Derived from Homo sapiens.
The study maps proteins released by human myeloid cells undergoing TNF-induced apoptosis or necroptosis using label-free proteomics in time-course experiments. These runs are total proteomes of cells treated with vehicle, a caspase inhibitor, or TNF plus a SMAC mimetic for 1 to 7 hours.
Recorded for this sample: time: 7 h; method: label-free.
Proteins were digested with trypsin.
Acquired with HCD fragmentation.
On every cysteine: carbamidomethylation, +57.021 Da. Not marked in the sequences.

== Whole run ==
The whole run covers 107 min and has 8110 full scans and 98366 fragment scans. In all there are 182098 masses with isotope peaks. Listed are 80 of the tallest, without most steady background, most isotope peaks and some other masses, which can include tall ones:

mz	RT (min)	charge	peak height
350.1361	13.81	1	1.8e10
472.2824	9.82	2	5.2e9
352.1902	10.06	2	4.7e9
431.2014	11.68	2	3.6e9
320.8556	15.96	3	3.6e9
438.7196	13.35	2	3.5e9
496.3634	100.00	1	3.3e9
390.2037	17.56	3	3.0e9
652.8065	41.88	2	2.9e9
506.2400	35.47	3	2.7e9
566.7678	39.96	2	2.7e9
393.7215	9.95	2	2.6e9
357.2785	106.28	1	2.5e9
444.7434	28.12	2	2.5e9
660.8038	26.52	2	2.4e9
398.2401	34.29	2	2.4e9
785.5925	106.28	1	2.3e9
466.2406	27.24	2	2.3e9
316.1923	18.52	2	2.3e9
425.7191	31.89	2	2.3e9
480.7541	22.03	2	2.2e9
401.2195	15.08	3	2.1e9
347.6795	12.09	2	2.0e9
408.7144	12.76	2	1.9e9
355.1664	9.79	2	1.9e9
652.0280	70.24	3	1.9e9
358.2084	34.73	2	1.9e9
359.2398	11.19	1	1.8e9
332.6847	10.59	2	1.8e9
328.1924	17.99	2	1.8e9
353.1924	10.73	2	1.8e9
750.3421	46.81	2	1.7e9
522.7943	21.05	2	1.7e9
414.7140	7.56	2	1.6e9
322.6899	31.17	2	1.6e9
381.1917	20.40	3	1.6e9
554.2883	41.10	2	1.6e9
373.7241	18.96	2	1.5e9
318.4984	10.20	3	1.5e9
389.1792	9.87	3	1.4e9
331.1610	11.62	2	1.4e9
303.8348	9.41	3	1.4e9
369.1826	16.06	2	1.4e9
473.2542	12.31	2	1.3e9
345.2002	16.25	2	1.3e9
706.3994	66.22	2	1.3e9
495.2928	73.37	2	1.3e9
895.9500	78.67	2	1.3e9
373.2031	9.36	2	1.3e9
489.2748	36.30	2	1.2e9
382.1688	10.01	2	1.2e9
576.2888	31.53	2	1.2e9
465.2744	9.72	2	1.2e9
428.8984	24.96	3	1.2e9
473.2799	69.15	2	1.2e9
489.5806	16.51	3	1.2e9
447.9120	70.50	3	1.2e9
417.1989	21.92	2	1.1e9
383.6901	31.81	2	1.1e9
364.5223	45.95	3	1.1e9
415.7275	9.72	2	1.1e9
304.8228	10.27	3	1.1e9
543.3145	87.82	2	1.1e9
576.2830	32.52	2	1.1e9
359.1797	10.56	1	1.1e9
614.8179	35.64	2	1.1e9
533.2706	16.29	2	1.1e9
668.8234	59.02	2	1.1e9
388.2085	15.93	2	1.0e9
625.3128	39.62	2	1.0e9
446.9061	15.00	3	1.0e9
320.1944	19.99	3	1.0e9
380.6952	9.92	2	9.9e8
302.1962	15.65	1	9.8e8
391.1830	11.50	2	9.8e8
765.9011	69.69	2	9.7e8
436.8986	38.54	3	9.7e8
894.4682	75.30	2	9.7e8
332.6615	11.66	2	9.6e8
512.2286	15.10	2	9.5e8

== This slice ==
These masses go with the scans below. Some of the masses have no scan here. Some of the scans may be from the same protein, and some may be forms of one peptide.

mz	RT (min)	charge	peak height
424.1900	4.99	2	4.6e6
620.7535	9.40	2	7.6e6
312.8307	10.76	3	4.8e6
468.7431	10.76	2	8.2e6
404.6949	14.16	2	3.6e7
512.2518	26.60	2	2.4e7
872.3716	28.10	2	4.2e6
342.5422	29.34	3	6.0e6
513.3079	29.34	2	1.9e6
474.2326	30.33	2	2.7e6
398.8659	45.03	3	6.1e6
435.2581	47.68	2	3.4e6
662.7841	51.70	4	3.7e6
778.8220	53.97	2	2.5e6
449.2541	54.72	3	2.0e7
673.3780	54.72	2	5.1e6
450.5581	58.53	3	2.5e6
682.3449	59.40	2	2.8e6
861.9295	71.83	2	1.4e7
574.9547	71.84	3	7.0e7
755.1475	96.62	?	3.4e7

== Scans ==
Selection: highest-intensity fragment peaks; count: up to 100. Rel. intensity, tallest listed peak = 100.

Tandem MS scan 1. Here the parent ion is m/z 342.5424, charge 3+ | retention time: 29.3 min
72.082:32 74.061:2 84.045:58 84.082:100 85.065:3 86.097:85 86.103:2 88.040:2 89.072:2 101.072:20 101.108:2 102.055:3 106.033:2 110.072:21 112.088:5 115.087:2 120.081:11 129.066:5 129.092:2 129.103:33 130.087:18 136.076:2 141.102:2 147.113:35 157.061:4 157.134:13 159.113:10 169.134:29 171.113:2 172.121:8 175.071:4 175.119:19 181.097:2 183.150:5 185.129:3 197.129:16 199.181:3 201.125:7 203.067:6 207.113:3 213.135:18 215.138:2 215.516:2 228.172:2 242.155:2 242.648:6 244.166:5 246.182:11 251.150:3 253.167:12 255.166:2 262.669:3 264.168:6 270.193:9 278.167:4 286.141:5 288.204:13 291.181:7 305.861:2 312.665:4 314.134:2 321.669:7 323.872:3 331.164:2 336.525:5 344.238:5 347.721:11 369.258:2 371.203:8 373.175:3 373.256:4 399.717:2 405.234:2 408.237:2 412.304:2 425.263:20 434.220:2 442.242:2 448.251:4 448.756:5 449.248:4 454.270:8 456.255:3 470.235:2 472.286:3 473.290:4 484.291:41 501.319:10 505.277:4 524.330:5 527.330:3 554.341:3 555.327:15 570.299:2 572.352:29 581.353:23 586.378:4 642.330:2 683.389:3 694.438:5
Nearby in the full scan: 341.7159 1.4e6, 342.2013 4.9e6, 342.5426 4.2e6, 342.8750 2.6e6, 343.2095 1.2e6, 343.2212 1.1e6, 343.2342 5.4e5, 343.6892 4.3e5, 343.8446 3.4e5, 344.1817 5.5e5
Call: IRVDAQPVK
Match confidence: firm, 99%
Source protein: Deoxyhypusine synthase (DHPS, P49366)
Labelled peaks:
m/z 147.113: y1
m/z 74.061: y1^2
m/z 246.182: y2
m/z 172.121: y3^2
m/z 270.193: b2
m/z 369.258: b3
m/z 484.291: b4
m/z 242.648: b4^2
m/z 555.327: b5
m/z 278.167: b5^2
m/z 683.389: b6
m/z 129.103: y1-H2O
m/z 130.087: y1-NH3
m/z 228.172: y2-H2O
m/z 454.270: y4-NH3
m/z 448.251: y8-NH3^2
m/z 253.167: b2-NH3
m/z 527.330: a5
m/z 286.141: internal VDA
m/z 371.203: internal RVD
m/z 442.242: internal RVDA
m/z 72.082: Imm-V
m/z 84.045: Imm-Q-NH3
m/z 84.082: Imm-K-NH3
m/z 86.097: Imm-L/I
m/z 88.040: Imm-D
m/z 101.072: Imm-Q
m/z 101.108: Imm-K
m/z 112.088: Imm-R-NH3

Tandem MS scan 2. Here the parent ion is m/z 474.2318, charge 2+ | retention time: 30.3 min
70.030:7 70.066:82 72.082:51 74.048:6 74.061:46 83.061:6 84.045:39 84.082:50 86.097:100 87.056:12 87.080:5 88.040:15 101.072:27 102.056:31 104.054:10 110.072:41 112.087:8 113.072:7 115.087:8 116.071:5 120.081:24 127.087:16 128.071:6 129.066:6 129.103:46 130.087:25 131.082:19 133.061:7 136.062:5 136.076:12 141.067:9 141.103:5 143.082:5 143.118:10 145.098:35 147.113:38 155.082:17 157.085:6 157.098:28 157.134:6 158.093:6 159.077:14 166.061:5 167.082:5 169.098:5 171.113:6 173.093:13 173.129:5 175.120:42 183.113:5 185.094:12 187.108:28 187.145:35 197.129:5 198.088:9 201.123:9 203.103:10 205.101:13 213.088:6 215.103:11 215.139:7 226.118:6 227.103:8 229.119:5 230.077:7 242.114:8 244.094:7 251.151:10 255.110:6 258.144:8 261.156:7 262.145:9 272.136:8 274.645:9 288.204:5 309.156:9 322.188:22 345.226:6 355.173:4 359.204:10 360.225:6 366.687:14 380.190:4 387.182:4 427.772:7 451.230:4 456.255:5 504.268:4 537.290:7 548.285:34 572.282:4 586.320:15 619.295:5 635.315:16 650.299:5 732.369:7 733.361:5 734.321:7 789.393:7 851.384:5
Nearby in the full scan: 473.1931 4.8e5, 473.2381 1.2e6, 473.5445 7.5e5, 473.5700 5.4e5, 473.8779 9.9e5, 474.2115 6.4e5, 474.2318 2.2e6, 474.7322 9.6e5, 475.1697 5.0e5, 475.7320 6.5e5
Call: ASGPSPEFR
Match confidence: firm, 99%
Source protein: Zinc finger protein 275 (ZNF275, Q9NSD4)
Labelled peaks:
m/z 175.120: y1
m/z 322.188: y2
m/z 451.230: y3
m/z 548.285: y4
m/z 274.645: y4^2
m/z 635.315: y5
m/z 732.369: y6
m/z 366.687: y6^2
m/z 789.393: y7
m/z 159.077: b2
m/z 158.093: y1-NH3
m/z 309.156: y5-H2O^2
m/z 141.067: b2-H2O
m/z 198.088: b3-H2O
m/z 131.082: a2
m/z 242.114: internal SGP
m/z 70.066: Imm-P
m/z 84.045: Imm-E-H2O
m/z 102.056: Imm-E
m/z 112.087: Imm-R-NH3
m/z 120.081: Imm-F

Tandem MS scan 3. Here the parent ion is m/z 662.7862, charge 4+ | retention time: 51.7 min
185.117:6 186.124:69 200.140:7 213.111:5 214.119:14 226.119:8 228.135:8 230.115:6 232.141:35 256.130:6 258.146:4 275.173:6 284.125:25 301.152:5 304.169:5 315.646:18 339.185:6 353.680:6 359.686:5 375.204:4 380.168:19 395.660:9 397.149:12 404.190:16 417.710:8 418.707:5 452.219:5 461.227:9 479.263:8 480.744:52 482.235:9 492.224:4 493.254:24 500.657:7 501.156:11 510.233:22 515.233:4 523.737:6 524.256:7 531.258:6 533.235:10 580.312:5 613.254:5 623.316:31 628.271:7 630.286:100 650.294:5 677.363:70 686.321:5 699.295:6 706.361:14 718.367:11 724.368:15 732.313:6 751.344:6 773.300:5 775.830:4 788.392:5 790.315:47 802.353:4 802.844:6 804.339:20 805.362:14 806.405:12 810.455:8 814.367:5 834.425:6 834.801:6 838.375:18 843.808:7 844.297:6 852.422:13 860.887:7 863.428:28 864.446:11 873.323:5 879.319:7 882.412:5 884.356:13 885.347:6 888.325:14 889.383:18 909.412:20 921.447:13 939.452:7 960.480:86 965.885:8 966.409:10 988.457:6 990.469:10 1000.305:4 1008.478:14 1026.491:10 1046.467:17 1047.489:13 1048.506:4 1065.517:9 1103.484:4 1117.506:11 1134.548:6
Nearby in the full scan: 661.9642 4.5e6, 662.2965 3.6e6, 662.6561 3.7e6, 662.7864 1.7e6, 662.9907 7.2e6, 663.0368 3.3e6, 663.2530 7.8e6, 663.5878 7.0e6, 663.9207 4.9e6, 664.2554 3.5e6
Call: NQHIPQYCGSCWAHASTSAMADR
Match confidence: firm, 99%
Source protein: Cathepsin Z (CTSZ, Q9UBR2)
Labelled peaks:
m/z 492.224: y4
m/z 650.294: y6
m/z 751.344: y7
m/z 838.375: y8
m/z 909.412: y9
m/z 1046.467: y10
m/z 523.737: y10^2
m/z 1117.506: y11
m/z 732.313: y13^2
m/z 775.830: y14^2
m/z 804.339: y15^2
m/z 884.356: y16^2
m/z 965.885: y17^2
m/z 380.168: b3
m/z 493.254: b4
m/z 718.367: b6
m/z 359.686: b6^2
Probable co-eluting peptide: DSGHLLTQSSPGEPTGFQK (3+), giving y2 275.173, b4 397.149, y4 479.263, b5 510.233, y5 580.312, b6 623.316, y6 677.363, b7 724.368, y7 806.405, b8 852.422, y8 863.428, b9 939.452, y9 960.480, b10 1026.491, y11 1134.548

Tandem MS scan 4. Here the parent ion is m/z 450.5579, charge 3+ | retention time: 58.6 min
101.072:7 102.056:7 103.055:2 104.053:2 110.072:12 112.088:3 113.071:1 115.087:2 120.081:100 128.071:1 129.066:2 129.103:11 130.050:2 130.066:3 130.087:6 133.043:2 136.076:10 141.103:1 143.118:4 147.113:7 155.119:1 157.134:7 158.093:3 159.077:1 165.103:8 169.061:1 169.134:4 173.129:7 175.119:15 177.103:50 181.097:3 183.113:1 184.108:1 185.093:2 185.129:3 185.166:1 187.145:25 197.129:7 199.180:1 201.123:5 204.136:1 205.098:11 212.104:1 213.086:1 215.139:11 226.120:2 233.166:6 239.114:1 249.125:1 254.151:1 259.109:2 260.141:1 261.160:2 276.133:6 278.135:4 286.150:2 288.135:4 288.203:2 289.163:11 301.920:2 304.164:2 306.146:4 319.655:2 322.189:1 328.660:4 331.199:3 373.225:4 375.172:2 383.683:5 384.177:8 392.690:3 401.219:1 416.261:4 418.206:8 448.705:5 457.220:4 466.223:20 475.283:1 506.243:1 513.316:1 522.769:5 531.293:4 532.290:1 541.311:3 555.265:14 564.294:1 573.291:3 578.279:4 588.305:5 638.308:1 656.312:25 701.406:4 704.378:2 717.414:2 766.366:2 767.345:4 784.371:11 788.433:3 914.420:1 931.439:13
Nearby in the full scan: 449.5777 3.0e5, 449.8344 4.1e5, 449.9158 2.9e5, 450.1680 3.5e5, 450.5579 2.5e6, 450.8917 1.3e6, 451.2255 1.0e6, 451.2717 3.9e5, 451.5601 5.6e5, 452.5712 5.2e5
Call: GFTLFQTHENR
Match confidence: firm, 99%
Source protein: Dual specificity protein kinase CLK3 (CLK3, P49761)
Labelled peaks:
m/z 175.119: y1
m/z 289.163: y2
m/z 418.206: y3
m/z 555.265: y4
m/z 278.135: y4^2
m/z 656.312: y5
m/z 328.660: y5^2
m/z 784.371: y6
m/z 392.690: y6^2
m/z 931.439: y7
m/z 466.223: y7^2
m/z 522.769: y8^2
m/z 573.291: y9^2
m/z 205.098: b2
m/z 306.146: b3
m/z 158.093: y1-NH3
m/z 638.308: y5-H2O
m/z 319.655: y5-H2O^2
m/z 766.366: y6-H2O
m/z 767.345: y6-NH3
m/z 383.683: y6-H2O^2
m/z 384.177: y6-NH3^2
m/z 914.420: y7-NH3
m/z 457.220: y7-H2O^2
m/z 288.135: b3-H2O
m/z 401.219: b4-H2O
m/z 177.103: a2
m/z 187.145: internal TL-CO
m/z 197.129: internal TL-H2O
m/z 215.139: internal TL
m/z 233.166: internal LF-CO
m/z 239.114: internal TH
m/z 249.125: internal FT
m/z 261.160: internal LF
m/z 276.133: internal FQ
m/z 101.072: Imm-Q
m/z 102.056: Imm-E
m/z 110.072: Imm-H
m/z 112.088: Imm-R-NH3
m/z 120.081: Imm-F

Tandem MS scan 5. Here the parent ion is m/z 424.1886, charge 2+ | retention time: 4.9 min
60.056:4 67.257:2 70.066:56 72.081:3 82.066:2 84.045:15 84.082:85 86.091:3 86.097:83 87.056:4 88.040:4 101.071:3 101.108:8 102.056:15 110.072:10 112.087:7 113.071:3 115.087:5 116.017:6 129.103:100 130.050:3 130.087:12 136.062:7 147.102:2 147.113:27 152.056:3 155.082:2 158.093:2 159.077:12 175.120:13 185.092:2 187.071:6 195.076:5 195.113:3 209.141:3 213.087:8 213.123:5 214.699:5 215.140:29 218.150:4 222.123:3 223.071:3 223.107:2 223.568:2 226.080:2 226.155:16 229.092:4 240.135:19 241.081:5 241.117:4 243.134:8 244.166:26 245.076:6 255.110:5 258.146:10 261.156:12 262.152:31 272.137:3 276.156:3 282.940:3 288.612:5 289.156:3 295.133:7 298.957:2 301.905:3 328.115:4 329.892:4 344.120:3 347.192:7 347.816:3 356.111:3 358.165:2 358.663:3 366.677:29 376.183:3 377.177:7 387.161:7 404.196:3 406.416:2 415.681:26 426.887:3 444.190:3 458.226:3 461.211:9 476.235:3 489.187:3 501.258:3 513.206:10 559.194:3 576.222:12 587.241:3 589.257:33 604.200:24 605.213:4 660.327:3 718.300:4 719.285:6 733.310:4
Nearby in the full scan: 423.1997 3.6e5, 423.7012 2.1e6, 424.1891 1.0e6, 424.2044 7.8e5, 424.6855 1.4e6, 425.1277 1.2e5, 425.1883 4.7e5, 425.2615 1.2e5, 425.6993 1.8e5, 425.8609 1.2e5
Call: DRDGCPK
Match confidence: firm, 99%
Source protein: PHD finger-like domain-containing protein 5A (PHF5A, Q7RTV0)
Labelled peaks:
m/z 147.113: y1
m/z 244.166: y2
m/z 404.196: y3
m/z 461.211: y4
m/z 366.677: y6^2
m/z 272.137: b2
m/z 387.161: b3
m/z 444.190: b4
m/z 129.103: y1-H2O
m/z 130.087: y1-NH3
m/z 226.155: y2-H2O
m/z 358.165: y6-NH3^2
m/z 255.110: b2-NH3
m/z 88.040: a1
m/z 415.681: parent-NH3^2
m/z 489.187: internal RDGC
m/z 70.066: Imm-P
m/z 84.082: Imm-K-NH3
m/z 101.108: Imm-K
m/z 112.087: Imm-R-NH3

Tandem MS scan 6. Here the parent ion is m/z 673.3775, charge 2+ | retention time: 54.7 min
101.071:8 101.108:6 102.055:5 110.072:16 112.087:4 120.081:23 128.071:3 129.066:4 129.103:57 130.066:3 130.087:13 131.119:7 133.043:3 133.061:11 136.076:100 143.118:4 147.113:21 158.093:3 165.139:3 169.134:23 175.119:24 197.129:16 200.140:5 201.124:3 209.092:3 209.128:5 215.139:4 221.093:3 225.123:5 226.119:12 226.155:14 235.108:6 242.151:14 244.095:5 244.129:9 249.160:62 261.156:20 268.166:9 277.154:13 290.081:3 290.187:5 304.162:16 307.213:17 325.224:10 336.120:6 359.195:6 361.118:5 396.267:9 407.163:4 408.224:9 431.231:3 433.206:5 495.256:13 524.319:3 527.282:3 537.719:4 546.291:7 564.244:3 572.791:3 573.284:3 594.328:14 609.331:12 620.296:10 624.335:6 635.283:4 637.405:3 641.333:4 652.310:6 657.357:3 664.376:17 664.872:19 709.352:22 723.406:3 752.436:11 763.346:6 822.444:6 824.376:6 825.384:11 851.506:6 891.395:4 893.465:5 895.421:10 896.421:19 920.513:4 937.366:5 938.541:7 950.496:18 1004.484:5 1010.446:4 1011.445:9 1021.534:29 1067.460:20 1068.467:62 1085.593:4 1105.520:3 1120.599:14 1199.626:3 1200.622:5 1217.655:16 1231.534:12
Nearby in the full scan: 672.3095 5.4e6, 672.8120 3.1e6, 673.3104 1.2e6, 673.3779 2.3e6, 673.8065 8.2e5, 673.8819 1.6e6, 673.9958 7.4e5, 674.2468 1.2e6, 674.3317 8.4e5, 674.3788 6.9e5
Call: KPVAGALDVSFNK
Match confidence: firm, 99%
Source protein: COP9 signalosome complex subunit 8 (COPS8, Q99627)
Labelled peaks:
m/z 147.113: y1
m/z 261.156: y2
m/z 408.224: y3
m/z 495.256: y4
m/z 594.328: y5
m/z 709.352: y6
m/z 822.444: y7
m/z 893.465: y8
m/z 950.496: y9
m/z 1021.534: y10
m/z 1120.599: y11
m/z 1217.655: y12
m/z 609.331: y12^2
m/z 226.155: b2
m/z 325.224: b3
m/z 396.267: b4
m/z 524.319: b6
m/z 637.405: b7
m/z 752.436: b8
m/z 851.506: b9
m/z 938.541: b10
m/z 1085.593: b11
m/z 1199.626: b12
m/z 129.103: y1-H2O
m/z 130.087: y1-NH3
m/z 244.129: y2-NH3
m/z 1200.622: y12-NH3
m/z 209.128: b2-NH3
m/z 307.213: b3-H2O
m/z 920.513: b10-H2O
m/z 101.108: a1
m/z 664.376: parent-H2O^2
m/z 664.872: parent-NH3^2
m/z 242.151: internal GAL
m/z 268.166: internal PVA
m/z 120.081: Imm-F
Probable co-eluting peptide: LYGDADYLEER (2+), giving y1 175.119, b2 277.154, y2 304.162, y3 433.206, y4 546.291, y6 824.376, y7 895.421, y8 1010.446, y9 1067.460

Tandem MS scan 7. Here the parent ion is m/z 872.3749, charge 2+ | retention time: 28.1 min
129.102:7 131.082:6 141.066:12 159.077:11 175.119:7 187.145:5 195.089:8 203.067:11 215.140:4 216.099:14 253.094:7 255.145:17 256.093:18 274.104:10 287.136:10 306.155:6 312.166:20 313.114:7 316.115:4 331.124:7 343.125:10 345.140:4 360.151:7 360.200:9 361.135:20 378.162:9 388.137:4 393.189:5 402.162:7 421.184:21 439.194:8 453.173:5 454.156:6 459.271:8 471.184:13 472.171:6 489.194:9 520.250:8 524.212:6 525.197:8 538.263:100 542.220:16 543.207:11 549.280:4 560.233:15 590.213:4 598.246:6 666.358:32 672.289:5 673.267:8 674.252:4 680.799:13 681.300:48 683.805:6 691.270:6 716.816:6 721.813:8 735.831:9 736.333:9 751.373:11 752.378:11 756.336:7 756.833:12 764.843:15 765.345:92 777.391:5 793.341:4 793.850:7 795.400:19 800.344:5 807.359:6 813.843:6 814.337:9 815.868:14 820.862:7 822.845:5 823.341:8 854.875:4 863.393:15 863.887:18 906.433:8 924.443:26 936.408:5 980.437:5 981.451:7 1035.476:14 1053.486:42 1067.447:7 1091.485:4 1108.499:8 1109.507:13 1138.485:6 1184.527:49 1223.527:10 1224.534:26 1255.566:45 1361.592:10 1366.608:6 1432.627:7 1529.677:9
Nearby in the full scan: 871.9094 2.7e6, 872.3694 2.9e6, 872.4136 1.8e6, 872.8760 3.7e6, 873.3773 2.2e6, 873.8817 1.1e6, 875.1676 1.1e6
Call: GTDSQAMEEEKPEGHV
Match confidence: firm, 99%
Source protein: Peptidyl-prolyl cis-trans isomerase FKBP5 (FKBP5, Q13451)
Labelled peaks:
m/z 255.145: y2
m/z 312.166: y3
m/z 538.263: y5
m/z 666.358: y6
m/z 795.400: y7
m/z 924.443: y8
m/z 1053.486: y9
m/z 1184.527: y10
m/z 1255.566: y11
m/z 735.831: y13^2
m/z 793.341: y14^2
m/z 159.077: b2
m/z 274.104: b3
m/z 361.135: b4
m/z 489.194: b5
m/z 560.233: b6
m/z 691.270: b7
m/z 813.843: b15^2
m/z 520.250: y5-H2O
m/z 777.391: y7-H2O
m/z 906.433: y8-H2O
m/z 1035.476: y9-H2O
m/z 1366.608: y12-NH3
m/z 683.805: y12-NH3^2
m/z 141.066: b2-H2O
m/z 256.093: b3-H2O
m/z 343.125: b4-H2O
m/z 471.184: b5-H2O
m/z 472.171: b5-NH3
m/z 542.220: b6-H2O
m/z 543.207: b6-NH3
m/z 673.267: b7-H2O
m/z 674.252: b7-NH3
m/z 131.082: a2
m/z 195.089: internal GH
m/z 203.067: internal DS
m/z 216.099: internal SQ
m/z 287.136: internal SQA
m/z 313.114: internal DSQ-H2O
m/z 331.124: internal DSQ
m/z 388.137: internal EEE
m/z 402.162: internal DSQA
m/z 421.184: internal PEGH
m/z 736.333: y13^2 iso1
m/z 814.337: b15^2 iso1

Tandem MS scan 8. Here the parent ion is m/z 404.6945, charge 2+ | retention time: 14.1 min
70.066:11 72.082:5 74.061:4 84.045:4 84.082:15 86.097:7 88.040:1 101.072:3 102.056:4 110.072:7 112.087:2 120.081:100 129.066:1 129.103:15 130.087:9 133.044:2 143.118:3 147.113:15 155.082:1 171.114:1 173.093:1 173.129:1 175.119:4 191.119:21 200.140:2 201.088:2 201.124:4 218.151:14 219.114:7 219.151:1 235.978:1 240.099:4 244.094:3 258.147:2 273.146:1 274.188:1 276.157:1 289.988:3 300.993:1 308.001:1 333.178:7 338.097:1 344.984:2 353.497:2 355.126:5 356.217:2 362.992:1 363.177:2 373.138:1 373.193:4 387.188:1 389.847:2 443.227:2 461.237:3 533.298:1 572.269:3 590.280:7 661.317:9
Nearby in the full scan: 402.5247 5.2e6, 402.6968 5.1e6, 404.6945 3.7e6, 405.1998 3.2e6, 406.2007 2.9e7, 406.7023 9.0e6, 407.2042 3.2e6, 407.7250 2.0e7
Call: FAEQDAK
Match confidence: firm, 99%
Source protein: Peptidyl-prolyl cis-trans isomerase FKBP5 (FKBP5, Q13451)
Labelled peaks:
m/z 147.113: y1
m/z 218.151: y2
m/z 333.178: y3
m/z 461.237: y4
m/z 590.280: y5
m/z 661.317: y6
m/z 219.114: b2
m/z 129.103: y1-H2O
m/z 130.087: y1-NH3
m/z 200.140: y2-H2O
m/z 201.124: y2-NH3
m/z 443.227: y4-H2O
m/z 572.269: y5-H2O
m/z 191.119: a2
m/z 173.093: internal AE-CO
m/z 201.088: internal AE
m/z 244.094: internal QD
m/z 355.126: internal EQD-H2O
m/z 373.138: internal EQD
m/z 84.045: Imm-E-H2O
m/z 84.082: Imm-K-NH3
m/z 88.040: Imm-D
m/z 101.072: Imm-Q
m/z 102.056: Imm-E
m/z 120.081: Imm-F

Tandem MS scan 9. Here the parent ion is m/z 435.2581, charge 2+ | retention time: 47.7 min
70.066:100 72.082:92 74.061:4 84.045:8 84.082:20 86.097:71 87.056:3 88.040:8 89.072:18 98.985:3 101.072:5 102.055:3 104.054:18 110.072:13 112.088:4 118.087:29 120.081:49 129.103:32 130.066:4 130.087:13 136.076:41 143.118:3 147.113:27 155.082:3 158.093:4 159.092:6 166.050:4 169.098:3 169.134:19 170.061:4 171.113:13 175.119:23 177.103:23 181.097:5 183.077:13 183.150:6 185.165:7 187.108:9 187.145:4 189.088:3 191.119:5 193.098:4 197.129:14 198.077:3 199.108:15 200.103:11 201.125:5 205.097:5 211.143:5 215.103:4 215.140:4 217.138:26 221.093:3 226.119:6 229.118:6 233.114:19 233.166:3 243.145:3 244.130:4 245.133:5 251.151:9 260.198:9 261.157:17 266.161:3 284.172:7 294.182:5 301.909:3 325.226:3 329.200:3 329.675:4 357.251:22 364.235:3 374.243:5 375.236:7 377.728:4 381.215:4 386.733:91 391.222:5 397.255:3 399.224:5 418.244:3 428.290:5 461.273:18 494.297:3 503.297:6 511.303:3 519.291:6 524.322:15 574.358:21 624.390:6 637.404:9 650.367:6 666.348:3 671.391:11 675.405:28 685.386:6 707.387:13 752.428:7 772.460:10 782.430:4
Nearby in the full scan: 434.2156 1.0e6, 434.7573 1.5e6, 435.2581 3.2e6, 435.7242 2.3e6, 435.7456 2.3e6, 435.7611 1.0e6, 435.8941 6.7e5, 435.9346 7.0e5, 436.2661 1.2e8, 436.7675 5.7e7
Call: unknown

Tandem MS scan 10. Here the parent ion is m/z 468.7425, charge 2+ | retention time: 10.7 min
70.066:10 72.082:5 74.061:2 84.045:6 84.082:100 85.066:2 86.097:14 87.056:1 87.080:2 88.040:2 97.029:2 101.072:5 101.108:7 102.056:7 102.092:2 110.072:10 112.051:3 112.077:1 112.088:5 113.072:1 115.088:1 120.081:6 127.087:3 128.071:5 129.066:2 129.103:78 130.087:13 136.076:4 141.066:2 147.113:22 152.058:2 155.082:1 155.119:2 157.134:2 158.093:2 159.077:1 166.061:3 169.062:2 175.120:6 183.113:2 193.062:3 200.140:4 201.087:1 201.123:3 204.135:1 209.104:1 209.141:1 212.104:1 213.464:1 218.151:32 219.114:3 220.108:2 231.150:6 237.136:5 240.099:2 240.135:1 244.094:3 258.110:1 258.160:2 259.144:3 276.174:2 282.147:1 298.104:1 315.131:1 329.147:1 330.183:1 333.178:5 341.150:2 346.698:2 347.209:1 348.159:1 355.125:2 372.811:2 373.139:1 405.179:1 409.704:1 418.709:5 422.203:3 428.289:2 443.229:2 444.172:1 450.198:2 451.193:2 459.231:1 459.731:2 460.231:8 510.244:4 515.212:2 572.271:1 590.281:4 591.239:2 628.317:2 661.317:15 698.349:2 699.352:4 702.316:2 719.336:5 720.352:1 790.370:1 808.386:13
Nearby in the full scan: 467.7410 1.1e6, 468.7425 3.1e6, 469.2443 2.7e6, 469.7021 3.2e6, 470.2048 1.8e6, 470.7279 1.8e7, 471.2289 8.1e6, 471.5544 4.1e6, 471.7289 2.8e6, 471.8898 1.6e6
Relative to scan 8, this peptide measures about 128.10 Da heavier. Recurring here: that scan's y1, y2, y3, y5 and y6. Moved by the same mass: scan 8's b2 to 347.209 (b3 here).
Call: KFAEQDAK
Match confidence: firm, 99%
Source protein: Peptidyl-prolyl cis-trans isomerase FKBP5 (FKBP5, Q13451)
Labelled peaks:
m/z 147.113: y1
m/z 218.151: y2
m/z 333.178: y3
m/z 590.281: y5
m/z 661.317: y6
m/z 808.386: y7
m/z 276.174: b2
m/z 347.209: b3
m/z 719.336: b6
m/z 790.370: b7
m/z 129.103: y1-H2O
m/z 130.087: y1-NH3
m/z 200.140: y2-H2O
m/z 201.123: y2-NH3
m/z 443.229: y4-H2O
m/z 572.271: y5-H2O
m/z 258.160: b2-H2O
m/z 259.144: b2-NH3
m/z 330.183: b3-NH3
m/z 702.316: b6-NH3
m/z 101.108: a1
m/z 460.231: parent-NH3^2
m/z 315.131: internal QDA
m/z 329.147: internal AEQ
m/z 348.159: internal FAE
m/z 355.125: internal EQD-H2O
m/z 373.139: internal EQD
m/z 444.172: internal AEQD
m/z 84.045: Imm-E-H2O
m/z 84.082: Imm-K-NH3
m/z 88.040: Imm-D
m/z 101.072: Imm-Q
m/z 102.056: Imm-E
m/z 120.081: Imm-F

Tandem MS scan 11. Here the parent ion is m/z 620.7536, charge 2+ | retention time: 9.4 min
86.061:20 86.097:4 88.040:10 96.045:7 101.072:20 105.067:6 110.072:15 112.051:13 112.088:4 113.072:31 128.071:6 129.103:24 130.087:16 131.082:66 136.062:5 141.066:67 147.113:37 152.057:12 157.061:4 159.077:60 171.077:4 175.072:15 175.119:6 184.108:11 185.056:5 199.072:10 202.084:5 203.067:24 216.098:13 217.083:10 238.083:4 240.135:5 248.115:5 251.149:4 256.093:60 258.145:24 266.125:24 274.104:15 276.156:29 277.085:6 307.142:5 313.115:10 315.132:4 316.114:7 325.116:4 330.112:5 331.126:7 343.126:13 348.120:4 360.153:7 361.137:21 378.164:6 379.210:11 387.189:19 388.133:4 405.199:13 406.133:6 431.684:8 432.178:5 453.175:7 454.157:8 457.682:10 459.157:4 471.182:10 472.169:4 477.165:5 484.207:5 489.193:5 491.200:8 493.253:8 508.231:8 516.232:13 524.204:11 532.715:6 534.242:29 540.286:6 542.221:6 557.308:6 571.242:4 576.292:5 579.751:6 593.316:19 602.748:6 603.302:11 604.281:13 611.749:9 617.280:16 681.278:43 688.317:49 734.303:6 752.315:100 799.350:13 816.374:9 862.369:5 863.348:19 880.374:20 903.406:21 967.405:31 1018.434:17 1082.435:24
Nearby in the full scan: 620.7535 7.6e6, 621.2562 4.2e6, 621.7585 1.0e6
Against scan 7, this peptide measures about 503.24 Da lighter. The peaks in common include scan 7's b2, b3, b4 and b5. Shifted by that mass, divided by the ion's charge: that scan's y10 to 681.278 (y5 here), y11 to 752.315 (y6 here), y13^2 to 484.207 (y8^2 here).
Call: GTDSQAM(ox)EEEK
Match confidence: firm, 99%
Source protein: Peptidyl-prolyl cis-trans isomerase FKBP5 (FKBP5, Q13451)
Labelled peaks:
m/z 147.113: y1
m/z 276.156: y2
m/z 405.199: y3
m/z 534.242: y4
m/z 681.278: y5
m/z 752.315: y6
m/z 880.374: y7
m/z 967.405: y8
m/z 484.207: y8^2
m/z 1082.435: y9
m/z 159.077: b2
m/z 274.104: b3
m/z 361.137: b4
m/z 489.193: b5
m/z 129.103: y1-H2O
m/z 130.087: y1-NH3
m/z 258.145: y2-H2O
m/z 387.189: y3-H2O
m/z 516.232: y4-H2O
m/z 617.280: y5-CH4SO
m/z 688.317: y6-CH4SO
m/z 734.303: y6-H2O
m/z 816.374: y7-CH4SO
m/z 862.369: y7-H2O
m/z 863.348: y7-NH3
m/z 431.684: y7-H2O^2
m/z 432.178: y7-NH3^2
m/z 903.406: y8-CH4SO
m/z 1018.434: y9-CH4SO
m/z 532.715: y9-H2O^2
m/z 141.066: b2-H2O
m/z 256.093: b3-H2O
m/z 343.126: b4-H2O
m/z 471.182: b5-H2O
m/z 472.169: b5-NH3
m/z 542.221: b6-H2O
m/z 131.082: a2
m/z 611.749: parent-H2O^2
m/z 175.072: internal DS-CO
m/z 185.056: internal DS-H2O
m/z 199.072: internal TD-H2O
m/z 203.067: internal DS
m/z 216.098: internal SQ
m/z 217.083: internal TD
m/z 277.085: internal M(ox)E
m/z 313.115: internal DSQ-H2O
m/z 331.126: internal DSQ
m/z 388.133: internal EEE
m/z 477.165: internal AM(ox)EE
m/z 88.040: Imm-D
m/z 101.072: Imm-Q

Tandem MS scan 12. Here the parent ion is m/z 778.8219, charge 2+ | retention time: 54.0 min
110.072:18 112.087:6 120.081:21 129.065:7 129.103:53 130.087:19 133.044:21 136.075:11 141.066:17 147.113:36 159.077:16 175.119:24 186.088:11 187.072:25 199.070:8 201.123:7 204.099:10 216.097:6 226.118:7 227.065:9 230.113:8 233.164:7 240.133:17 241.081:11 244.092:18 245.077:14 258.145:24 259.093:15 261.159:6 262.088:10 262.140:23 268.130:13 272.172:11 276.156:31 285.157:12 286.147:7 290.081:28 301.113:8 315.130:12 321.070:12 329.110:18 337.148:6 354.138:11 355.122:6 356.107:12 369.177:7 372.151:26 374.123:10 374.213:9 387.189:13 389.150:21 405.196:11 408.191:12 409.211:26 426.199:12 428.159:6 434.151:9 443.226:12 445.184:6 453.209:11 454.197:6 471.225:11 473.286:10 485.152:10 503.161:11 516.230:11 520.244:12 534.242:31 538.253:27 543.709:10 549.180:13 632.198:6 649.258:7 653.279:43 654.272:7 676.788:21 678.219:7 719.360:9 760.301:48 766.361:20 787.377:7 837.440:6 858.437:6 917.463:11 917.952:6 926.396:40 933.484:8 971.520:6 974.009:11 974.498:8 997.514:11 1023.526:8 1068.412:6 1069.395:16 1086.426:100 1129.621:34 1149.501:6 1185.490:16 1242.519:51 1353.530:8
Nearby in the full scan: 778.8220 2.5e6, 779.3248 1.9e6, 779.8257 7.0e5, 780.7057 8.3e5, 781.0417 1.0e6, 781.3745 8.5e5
Call: ADQGVCCIDEFDK
Match confidence: firm, 99%
Source protein: DNA replication licensing factor MCM7 (MCM7, P33993)
Labelled peaks:
m/z 147.113: y1
m/z 262.140: y2
m/z 409.211: y3
m/z 538.253: y4
m/z 653.279: y5
m/z 766.361: y6
m/z 926.396: y7
m/z 1086.426: y8
m/z 543.709: y8^2
m/z 1185.490: y9
m/z 1242.519: y10
m/z 187.072: b2
m/z 315.130: b3
m/z 372.151: b4
m/z 471.225: b5
m/z 129.103: y1-H2O
m/z 130.087: y1-NH3
m/z 520.244: y4-H2O
m/z 1068.412: y8-H2O
m/z 1069.395: y8-NH3
m/z 1353.530: y11-NH3
m/z 676.788: y11-H2O^2
m/z 354.138: b4-H2O
m/z 355.122: b4-NH3
m/z 453.209: b5-H2O
m/z 454.197: b5-NH3
m/z 159.077: a2
m/z 443.226: a5
m/z 186.088: internal QG
m/z 216.097: internal DQ-CO
m/z 227.065: internal DE-H2O
m/z 244.092: internal DQ
m/z 245.077: internal DE
m/z 285.157: internal QGV
m/z 301.113: internal DQG
m/z 321.070: internal CC
m/z 389.150: internal CID
m/z 434.151: internal CCI
m/z 445.184: internal QGVC
m/z 549.180: internal CCID
m/z 120.081: Imm-F
m/z 133.044: Imm-C(cam)

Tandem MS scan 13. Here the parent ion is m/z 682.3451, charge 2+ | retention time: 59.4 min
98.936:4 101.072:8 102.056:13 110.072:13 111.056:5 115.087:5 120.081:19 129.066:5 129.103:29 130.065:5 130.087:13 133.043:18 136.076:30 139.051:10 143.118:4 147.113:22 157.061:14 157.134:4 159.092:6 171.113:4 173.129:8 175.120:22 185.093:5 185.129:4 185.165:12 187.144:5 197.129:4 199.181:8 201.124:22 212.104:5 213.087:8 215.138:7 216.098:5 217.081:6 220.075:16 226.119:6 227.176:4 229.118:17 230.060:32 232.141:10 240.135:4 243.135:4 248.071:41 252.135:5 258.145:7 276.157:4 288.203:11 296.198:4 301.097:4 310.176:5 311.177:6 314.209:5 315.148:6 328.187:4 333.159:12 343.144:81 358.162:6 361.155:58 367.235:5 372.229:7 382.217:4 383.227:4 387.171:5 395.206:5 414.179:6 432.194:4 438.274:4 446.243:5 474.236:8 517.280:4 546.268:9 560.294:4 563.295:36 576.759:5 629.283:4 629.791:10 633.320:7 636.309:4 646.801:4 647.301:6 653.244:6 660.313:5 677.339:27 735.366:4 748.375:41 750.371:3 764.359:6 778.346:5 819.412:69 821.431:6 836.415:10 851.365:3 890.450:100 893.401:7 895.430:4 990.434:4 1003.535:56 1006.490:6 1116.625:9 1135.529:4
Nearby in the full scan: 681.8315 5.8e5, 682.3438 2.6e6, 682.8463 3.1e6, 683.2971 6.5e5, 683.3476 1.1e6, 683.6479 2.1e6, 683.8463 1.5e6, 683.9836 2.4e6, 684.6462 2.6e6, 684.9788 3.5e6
Call: CSILAAANPAYGR
Match confidence: firm, 99%
Source protein: DNA replication licensing factor MCM7 (MCM7, P33993)
Labelled peaks:
m/z 175.120: y1
m/z 232.141: y2
m/z 395.206: y3
m/z 563.295: y5
m/z 677.339: y6
m/z 748.375: y7
m/z 819.412: y8
m/z 890.450: y9
m/z 1003.535: y10
m/z 1116.625: y11
m/z 248.071: b2
m/z 361.155: b3
m/z 474.236: b4
m/z 546.268: y5-NH3
m/z 660.313: y6-NH3
m/z 230.060: b2-H2O
m/z 343.144: b3-H2O
m/z 133.043: a1
m/z 220.075: a2
m/z 333.159: a3
m/z 446.243: a4
m/z 157.134: internal LA-CO
m/z 173.129: internal SI-CO
m/z 185.129: internal LA
m/z 199.181: internal IL-CO
m/z 201.124: internal SI
m/z 212.104: internal NP
m/z 227.176: internal IL
m/z 296.198: internal SIL-H2O
m/z 314.209: internal SIL
m/z 136.076: Imm-Y

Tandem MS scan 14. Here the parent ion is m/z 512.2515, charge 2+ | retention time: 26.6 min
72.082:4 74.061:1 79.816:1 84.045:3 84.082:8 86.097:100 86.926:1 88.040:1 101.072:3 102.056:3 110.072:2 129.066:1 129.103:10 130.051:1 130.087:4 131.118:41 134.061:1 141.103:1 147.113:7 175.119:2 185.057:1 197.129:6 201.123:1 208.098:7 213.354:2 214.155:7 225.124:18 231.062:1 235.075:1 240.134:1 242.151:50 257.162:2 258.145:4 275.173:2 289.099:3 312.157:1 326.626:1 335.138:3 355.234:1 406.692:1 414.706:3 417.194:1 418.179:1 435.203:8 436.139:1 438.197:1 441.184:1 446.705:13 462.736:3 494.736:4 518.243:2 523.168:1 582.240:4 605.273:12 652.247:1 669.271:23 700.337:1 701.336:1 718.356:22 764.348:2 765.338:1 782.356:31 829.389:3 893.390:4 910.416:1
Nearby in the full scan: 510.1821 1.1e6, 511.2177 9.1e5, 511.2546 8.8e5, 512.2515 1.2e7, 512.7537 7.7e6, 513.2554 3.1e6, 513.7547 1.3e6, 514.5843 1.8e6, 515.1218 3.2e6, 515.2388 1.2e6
Call: LQISM(ox)CQK
Match confidence: firm, 99%
Source protein: Peptidyl-prolyl cis-trans isomerase FKBP5 (FKBP5, Q13451)
Labelled peaks:
m/z 147.113: y1
m/z 275.173: y2
m/z 435.203: y3
m/z 582.240: y4
m/z 669.271: y5
m/z 335.138: y5^2
m/z 782.356: y6
m/z 910.416: y7
m/z 242.151: b2
m/z 355.234: b3
m/z 129.103: y1-H2O
m/z 130.087: y1-NH3
m/z 257.162: y2-H2O
m/z 258.145: y2-NH3
m/z 417.194: y3-H2O
m/z 418.179: y3-NH3
m/z 518.243: y4-CH4SO
m/z 605.273: y5-CH4SO
m/z 652.247: y5-NH3
m/z 326.626: y5-NH3^2
m/z 718.356: y6-CH4SO
m/z 764.348: y6-H2O
m/z 893.390: y7-NH3
m/z 446.705: y7-H2O^2
m/z 225.124: b2-NH3
m/z 214.155: a2
m/z 201.123: internal IS
m/z 235.075: internal SM(ox)
m/z 289.099: internal CQ
m/z 523.168: internal SM(ox)CQ
m/z 84.045: Imm-Q-NH3
m/z 84.082: Imm-K-NH3
m/z 86.097: Imm-L/I
m/z 101.072: Imm-Q

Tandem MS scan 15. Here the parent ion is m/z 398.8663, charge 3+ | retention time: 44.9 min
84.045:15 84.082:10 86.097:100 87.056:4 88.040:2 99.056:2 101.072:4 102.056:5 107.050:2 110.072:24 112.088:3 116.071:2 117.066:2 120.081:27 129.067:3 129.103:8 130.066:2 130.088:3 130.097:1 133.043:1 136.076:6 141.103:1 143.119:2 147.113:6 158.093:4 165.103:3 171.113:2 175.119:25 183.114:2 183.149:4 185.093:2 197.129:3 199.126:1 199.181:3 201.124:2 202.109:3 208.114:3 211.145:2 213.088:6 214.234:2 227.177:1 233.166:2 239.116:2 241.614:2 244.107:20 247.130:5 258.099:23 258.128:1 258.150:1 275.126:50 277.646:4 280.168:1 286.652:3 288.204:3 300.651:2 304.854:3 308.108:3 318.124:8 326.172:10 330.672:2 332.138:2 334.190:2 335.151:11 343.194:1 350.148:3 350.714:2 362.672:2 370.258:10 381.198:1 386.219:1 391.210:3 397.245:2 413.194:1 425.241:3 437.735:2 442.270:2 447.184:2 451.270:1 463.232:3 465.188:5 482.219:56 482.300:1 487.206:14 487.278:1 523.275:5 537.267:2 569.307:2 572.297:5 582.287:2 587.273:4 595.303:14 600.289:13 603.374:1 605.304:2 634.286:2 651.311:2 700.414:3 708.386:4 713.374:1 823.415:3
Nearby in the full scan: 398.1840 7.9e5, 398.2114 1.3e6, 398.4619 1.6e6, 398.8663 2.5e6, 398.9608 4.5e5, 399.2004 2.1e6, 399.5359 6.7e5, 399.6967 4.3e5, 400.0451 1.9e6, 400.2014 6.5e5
Call: HHPDLIFCR
Match confidence: firm, 99%
Source protein: PHD finger-like domain-containing protein 5A (PHF5A, Q7RTV0)
Labelled peaks:
m/z 175.119: y1
m/z 335.151: y2
m/z 482.219: y3
m/z 241.614: y3^2
m/z 595.303: y4
m/z 708.386: y5
m/z 823.415: y6
m/z 275.126: b2
m/z 487.206: b4
m/z 244.107: b4^2
m/z 600.289: b5
m/z 300.651: b5^2
m/z 713.374: b6
m/z 158.093: y1-NH3
m/z 318.124: y2-NH3
m/z 465.188: y3-NH3
m/z 247.130: a2
m/z 572.297: a5
m/z 185.093: internal PD-CO
m/z 199.181: internal LI-CO
m/z 213.088: internal PD
m/z 227.177: internal LI
m/z 308.108: internal FC
m/z 326.172: internal PDL
m/z 350.148: internal HPD
m/z 463.232: internal HPDL
m/z 86.097: Imm-L/I
m/z 88.040: Imm-D
m/z 110.072: Imm-H
m/z 112.088: Imm-R-NH3
m/z 120.081: Imm-F
m/z 133.043: Imm-C(cam)

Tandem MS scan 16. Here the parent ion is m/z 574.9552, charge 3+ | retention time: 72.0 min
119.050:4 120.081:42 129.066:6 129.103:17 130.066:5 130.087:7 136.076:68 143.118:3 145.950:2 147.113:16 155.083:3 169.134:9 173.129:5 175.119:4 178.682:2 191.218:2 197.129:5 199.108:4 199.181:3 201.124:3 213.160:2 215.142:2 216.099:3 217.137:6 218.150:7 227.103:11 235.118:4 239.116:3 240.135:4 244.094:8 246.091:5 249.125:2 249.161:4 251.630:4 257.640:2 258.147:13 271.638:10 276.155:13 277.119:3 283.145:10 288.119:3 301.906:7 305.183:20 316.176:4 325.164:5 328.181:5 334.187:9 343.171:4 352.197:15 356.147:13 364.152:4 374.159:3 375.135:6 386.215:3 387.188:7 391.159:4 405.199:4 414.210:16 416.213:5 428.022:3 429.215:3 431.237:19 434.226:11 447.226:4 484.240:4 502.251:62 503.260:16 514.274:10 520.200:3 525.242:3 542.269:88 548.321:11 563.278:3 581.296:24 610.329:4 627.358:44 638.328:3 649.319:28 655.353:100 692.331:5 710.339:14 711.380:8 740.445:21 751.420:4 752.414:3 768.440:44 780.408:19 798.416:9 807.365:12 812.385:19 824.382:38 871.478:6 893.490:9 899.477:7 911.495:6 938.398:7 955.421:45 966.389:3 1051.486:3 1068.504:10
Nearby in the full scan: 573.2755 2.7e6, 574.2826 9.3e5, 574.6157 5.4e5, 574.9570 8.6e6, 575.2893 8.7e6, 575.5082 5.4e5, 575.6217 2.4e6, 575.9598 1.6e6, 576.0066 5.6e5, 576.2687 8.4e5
Call: RGEAQLLMNEFESAK
Match confidence: firm, 99%
Source protein: Peptidyl-prolyl cis-trans isomerase FKBP5 (FKBP5, Q13451)
Labelled peaks:
m/z 147.113: y1
m/z 218.150: y2
m/z 305.183: y3
m/z 434.226: y4
m/z 581.296: y5
m/z 710.339: y6
m/z 824.382: y7
m/z 955.421: y8
m/z 1068.504: y9
m/z 343.171: b3
m/z 414.210: b4
m/z 542.269: b5
m/z 271.638: b5^2
m/z 655.353: b6
m/z 328.181: b6^2
m/z 768.440: b7
m/z 899.477: b8
m/z 129.103: y1-H2O
m/z 130.087: y1-NH3
m/z 201.124: y2-NH3
m/z 416.213: y4-H2O
m/z 563.278: y5-H2O
m/z 692.331: y6-H2O
m/z 938.398: y8-NH3
m/z 1051.486: y9-NH3
m/z 325.164: b3-H2O
m/z 525.242: b5-NH3
m/z 638.328: b6-NH3
m/z 386.215: a4
m/z 514.274: a5
m/z 627.358: a6
m/z 740.445: a7
m/z 871.478: a8
m/z 216.099: internal NE-CO
m/z 244.094: internal NE
m/z 246.091: internal MN
m/z 249.125: internal EF-CO
m/z 277.119: internal EF
m/z 288.119: internal ESA
m/z 364.152: internal FES
m/z 375.135: internal MNE
m/z 120.081: Imm-F

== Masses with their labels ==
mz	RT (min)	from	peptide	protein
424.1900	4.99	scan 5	DRDGCPK	PHF5A
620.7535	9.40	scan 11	GTDSQAM(ox)EEEK	FKBP5
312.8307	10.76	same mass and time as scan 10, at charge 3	KFAEQDAK	FKBP5
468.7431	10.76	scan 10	KFAEQDAK	FKBP5
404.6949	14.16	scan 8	FAEQDAK	FKBP5
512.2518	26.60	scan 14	LQISM(ox)CQK	FKBP5
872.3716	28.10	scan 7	GTDSQAMEEEKPEGHV	FKBP5
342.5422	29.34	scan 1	IRVDAQPVK	DHPS
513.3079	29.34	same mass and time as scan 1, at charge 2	IRVDAQPVK	DHPS
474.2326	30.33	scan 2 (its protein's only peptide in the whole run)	ASGPSPEFR	ZNF275 (rests on one peptide)
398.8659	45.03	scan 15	HHPDLIFCR	PHF5A
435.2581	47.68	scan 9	not assigned	-
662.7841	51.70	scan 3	NQHIPQYCGSCWAHASTSAMADR	CTSZ
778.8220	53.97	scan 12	ADQGVCCIDEFDK	MCM7
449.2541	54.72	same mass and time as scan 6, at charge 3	KPVAGALDVSFNK	COPS8
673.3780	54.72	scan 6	KPVAGALDVSFNK	COPS8
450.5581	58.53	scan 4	GFTLFQTHENR	CLK3
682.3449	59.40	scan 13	CSILAAANPAYGR	MCM7
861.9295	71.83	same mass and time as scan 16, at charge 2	RGEAQLLMNEFESAK	FKBP5
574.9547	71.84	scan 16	RGEAQLLMNEFESAK	FKBP5
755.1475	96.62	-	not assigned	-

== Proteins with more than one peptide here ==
- Scans 5 and 15: 2 peptides of PHD finger-like domain-containing protein 5A (PHF5A, Q7RTV0). These scans cover residues 4-12 and 81-87 of its 110 residues.
- Scans 7, 8, 10, 11, 14 and 16: 6 peptides of Peptidyl-prolyl cis-trans isomerase FKBP5 (FKBP5, Q13451). These scans cover residues 357-371, 389-396, 415-422 and 442-457 of its 457 residues.
- Scans 12 and 13: 2 peptides of DNA replication licensing factor MCM7 (MCM7, P33993). These scans cover residues 437-449 and 482-494 of its 719 residues.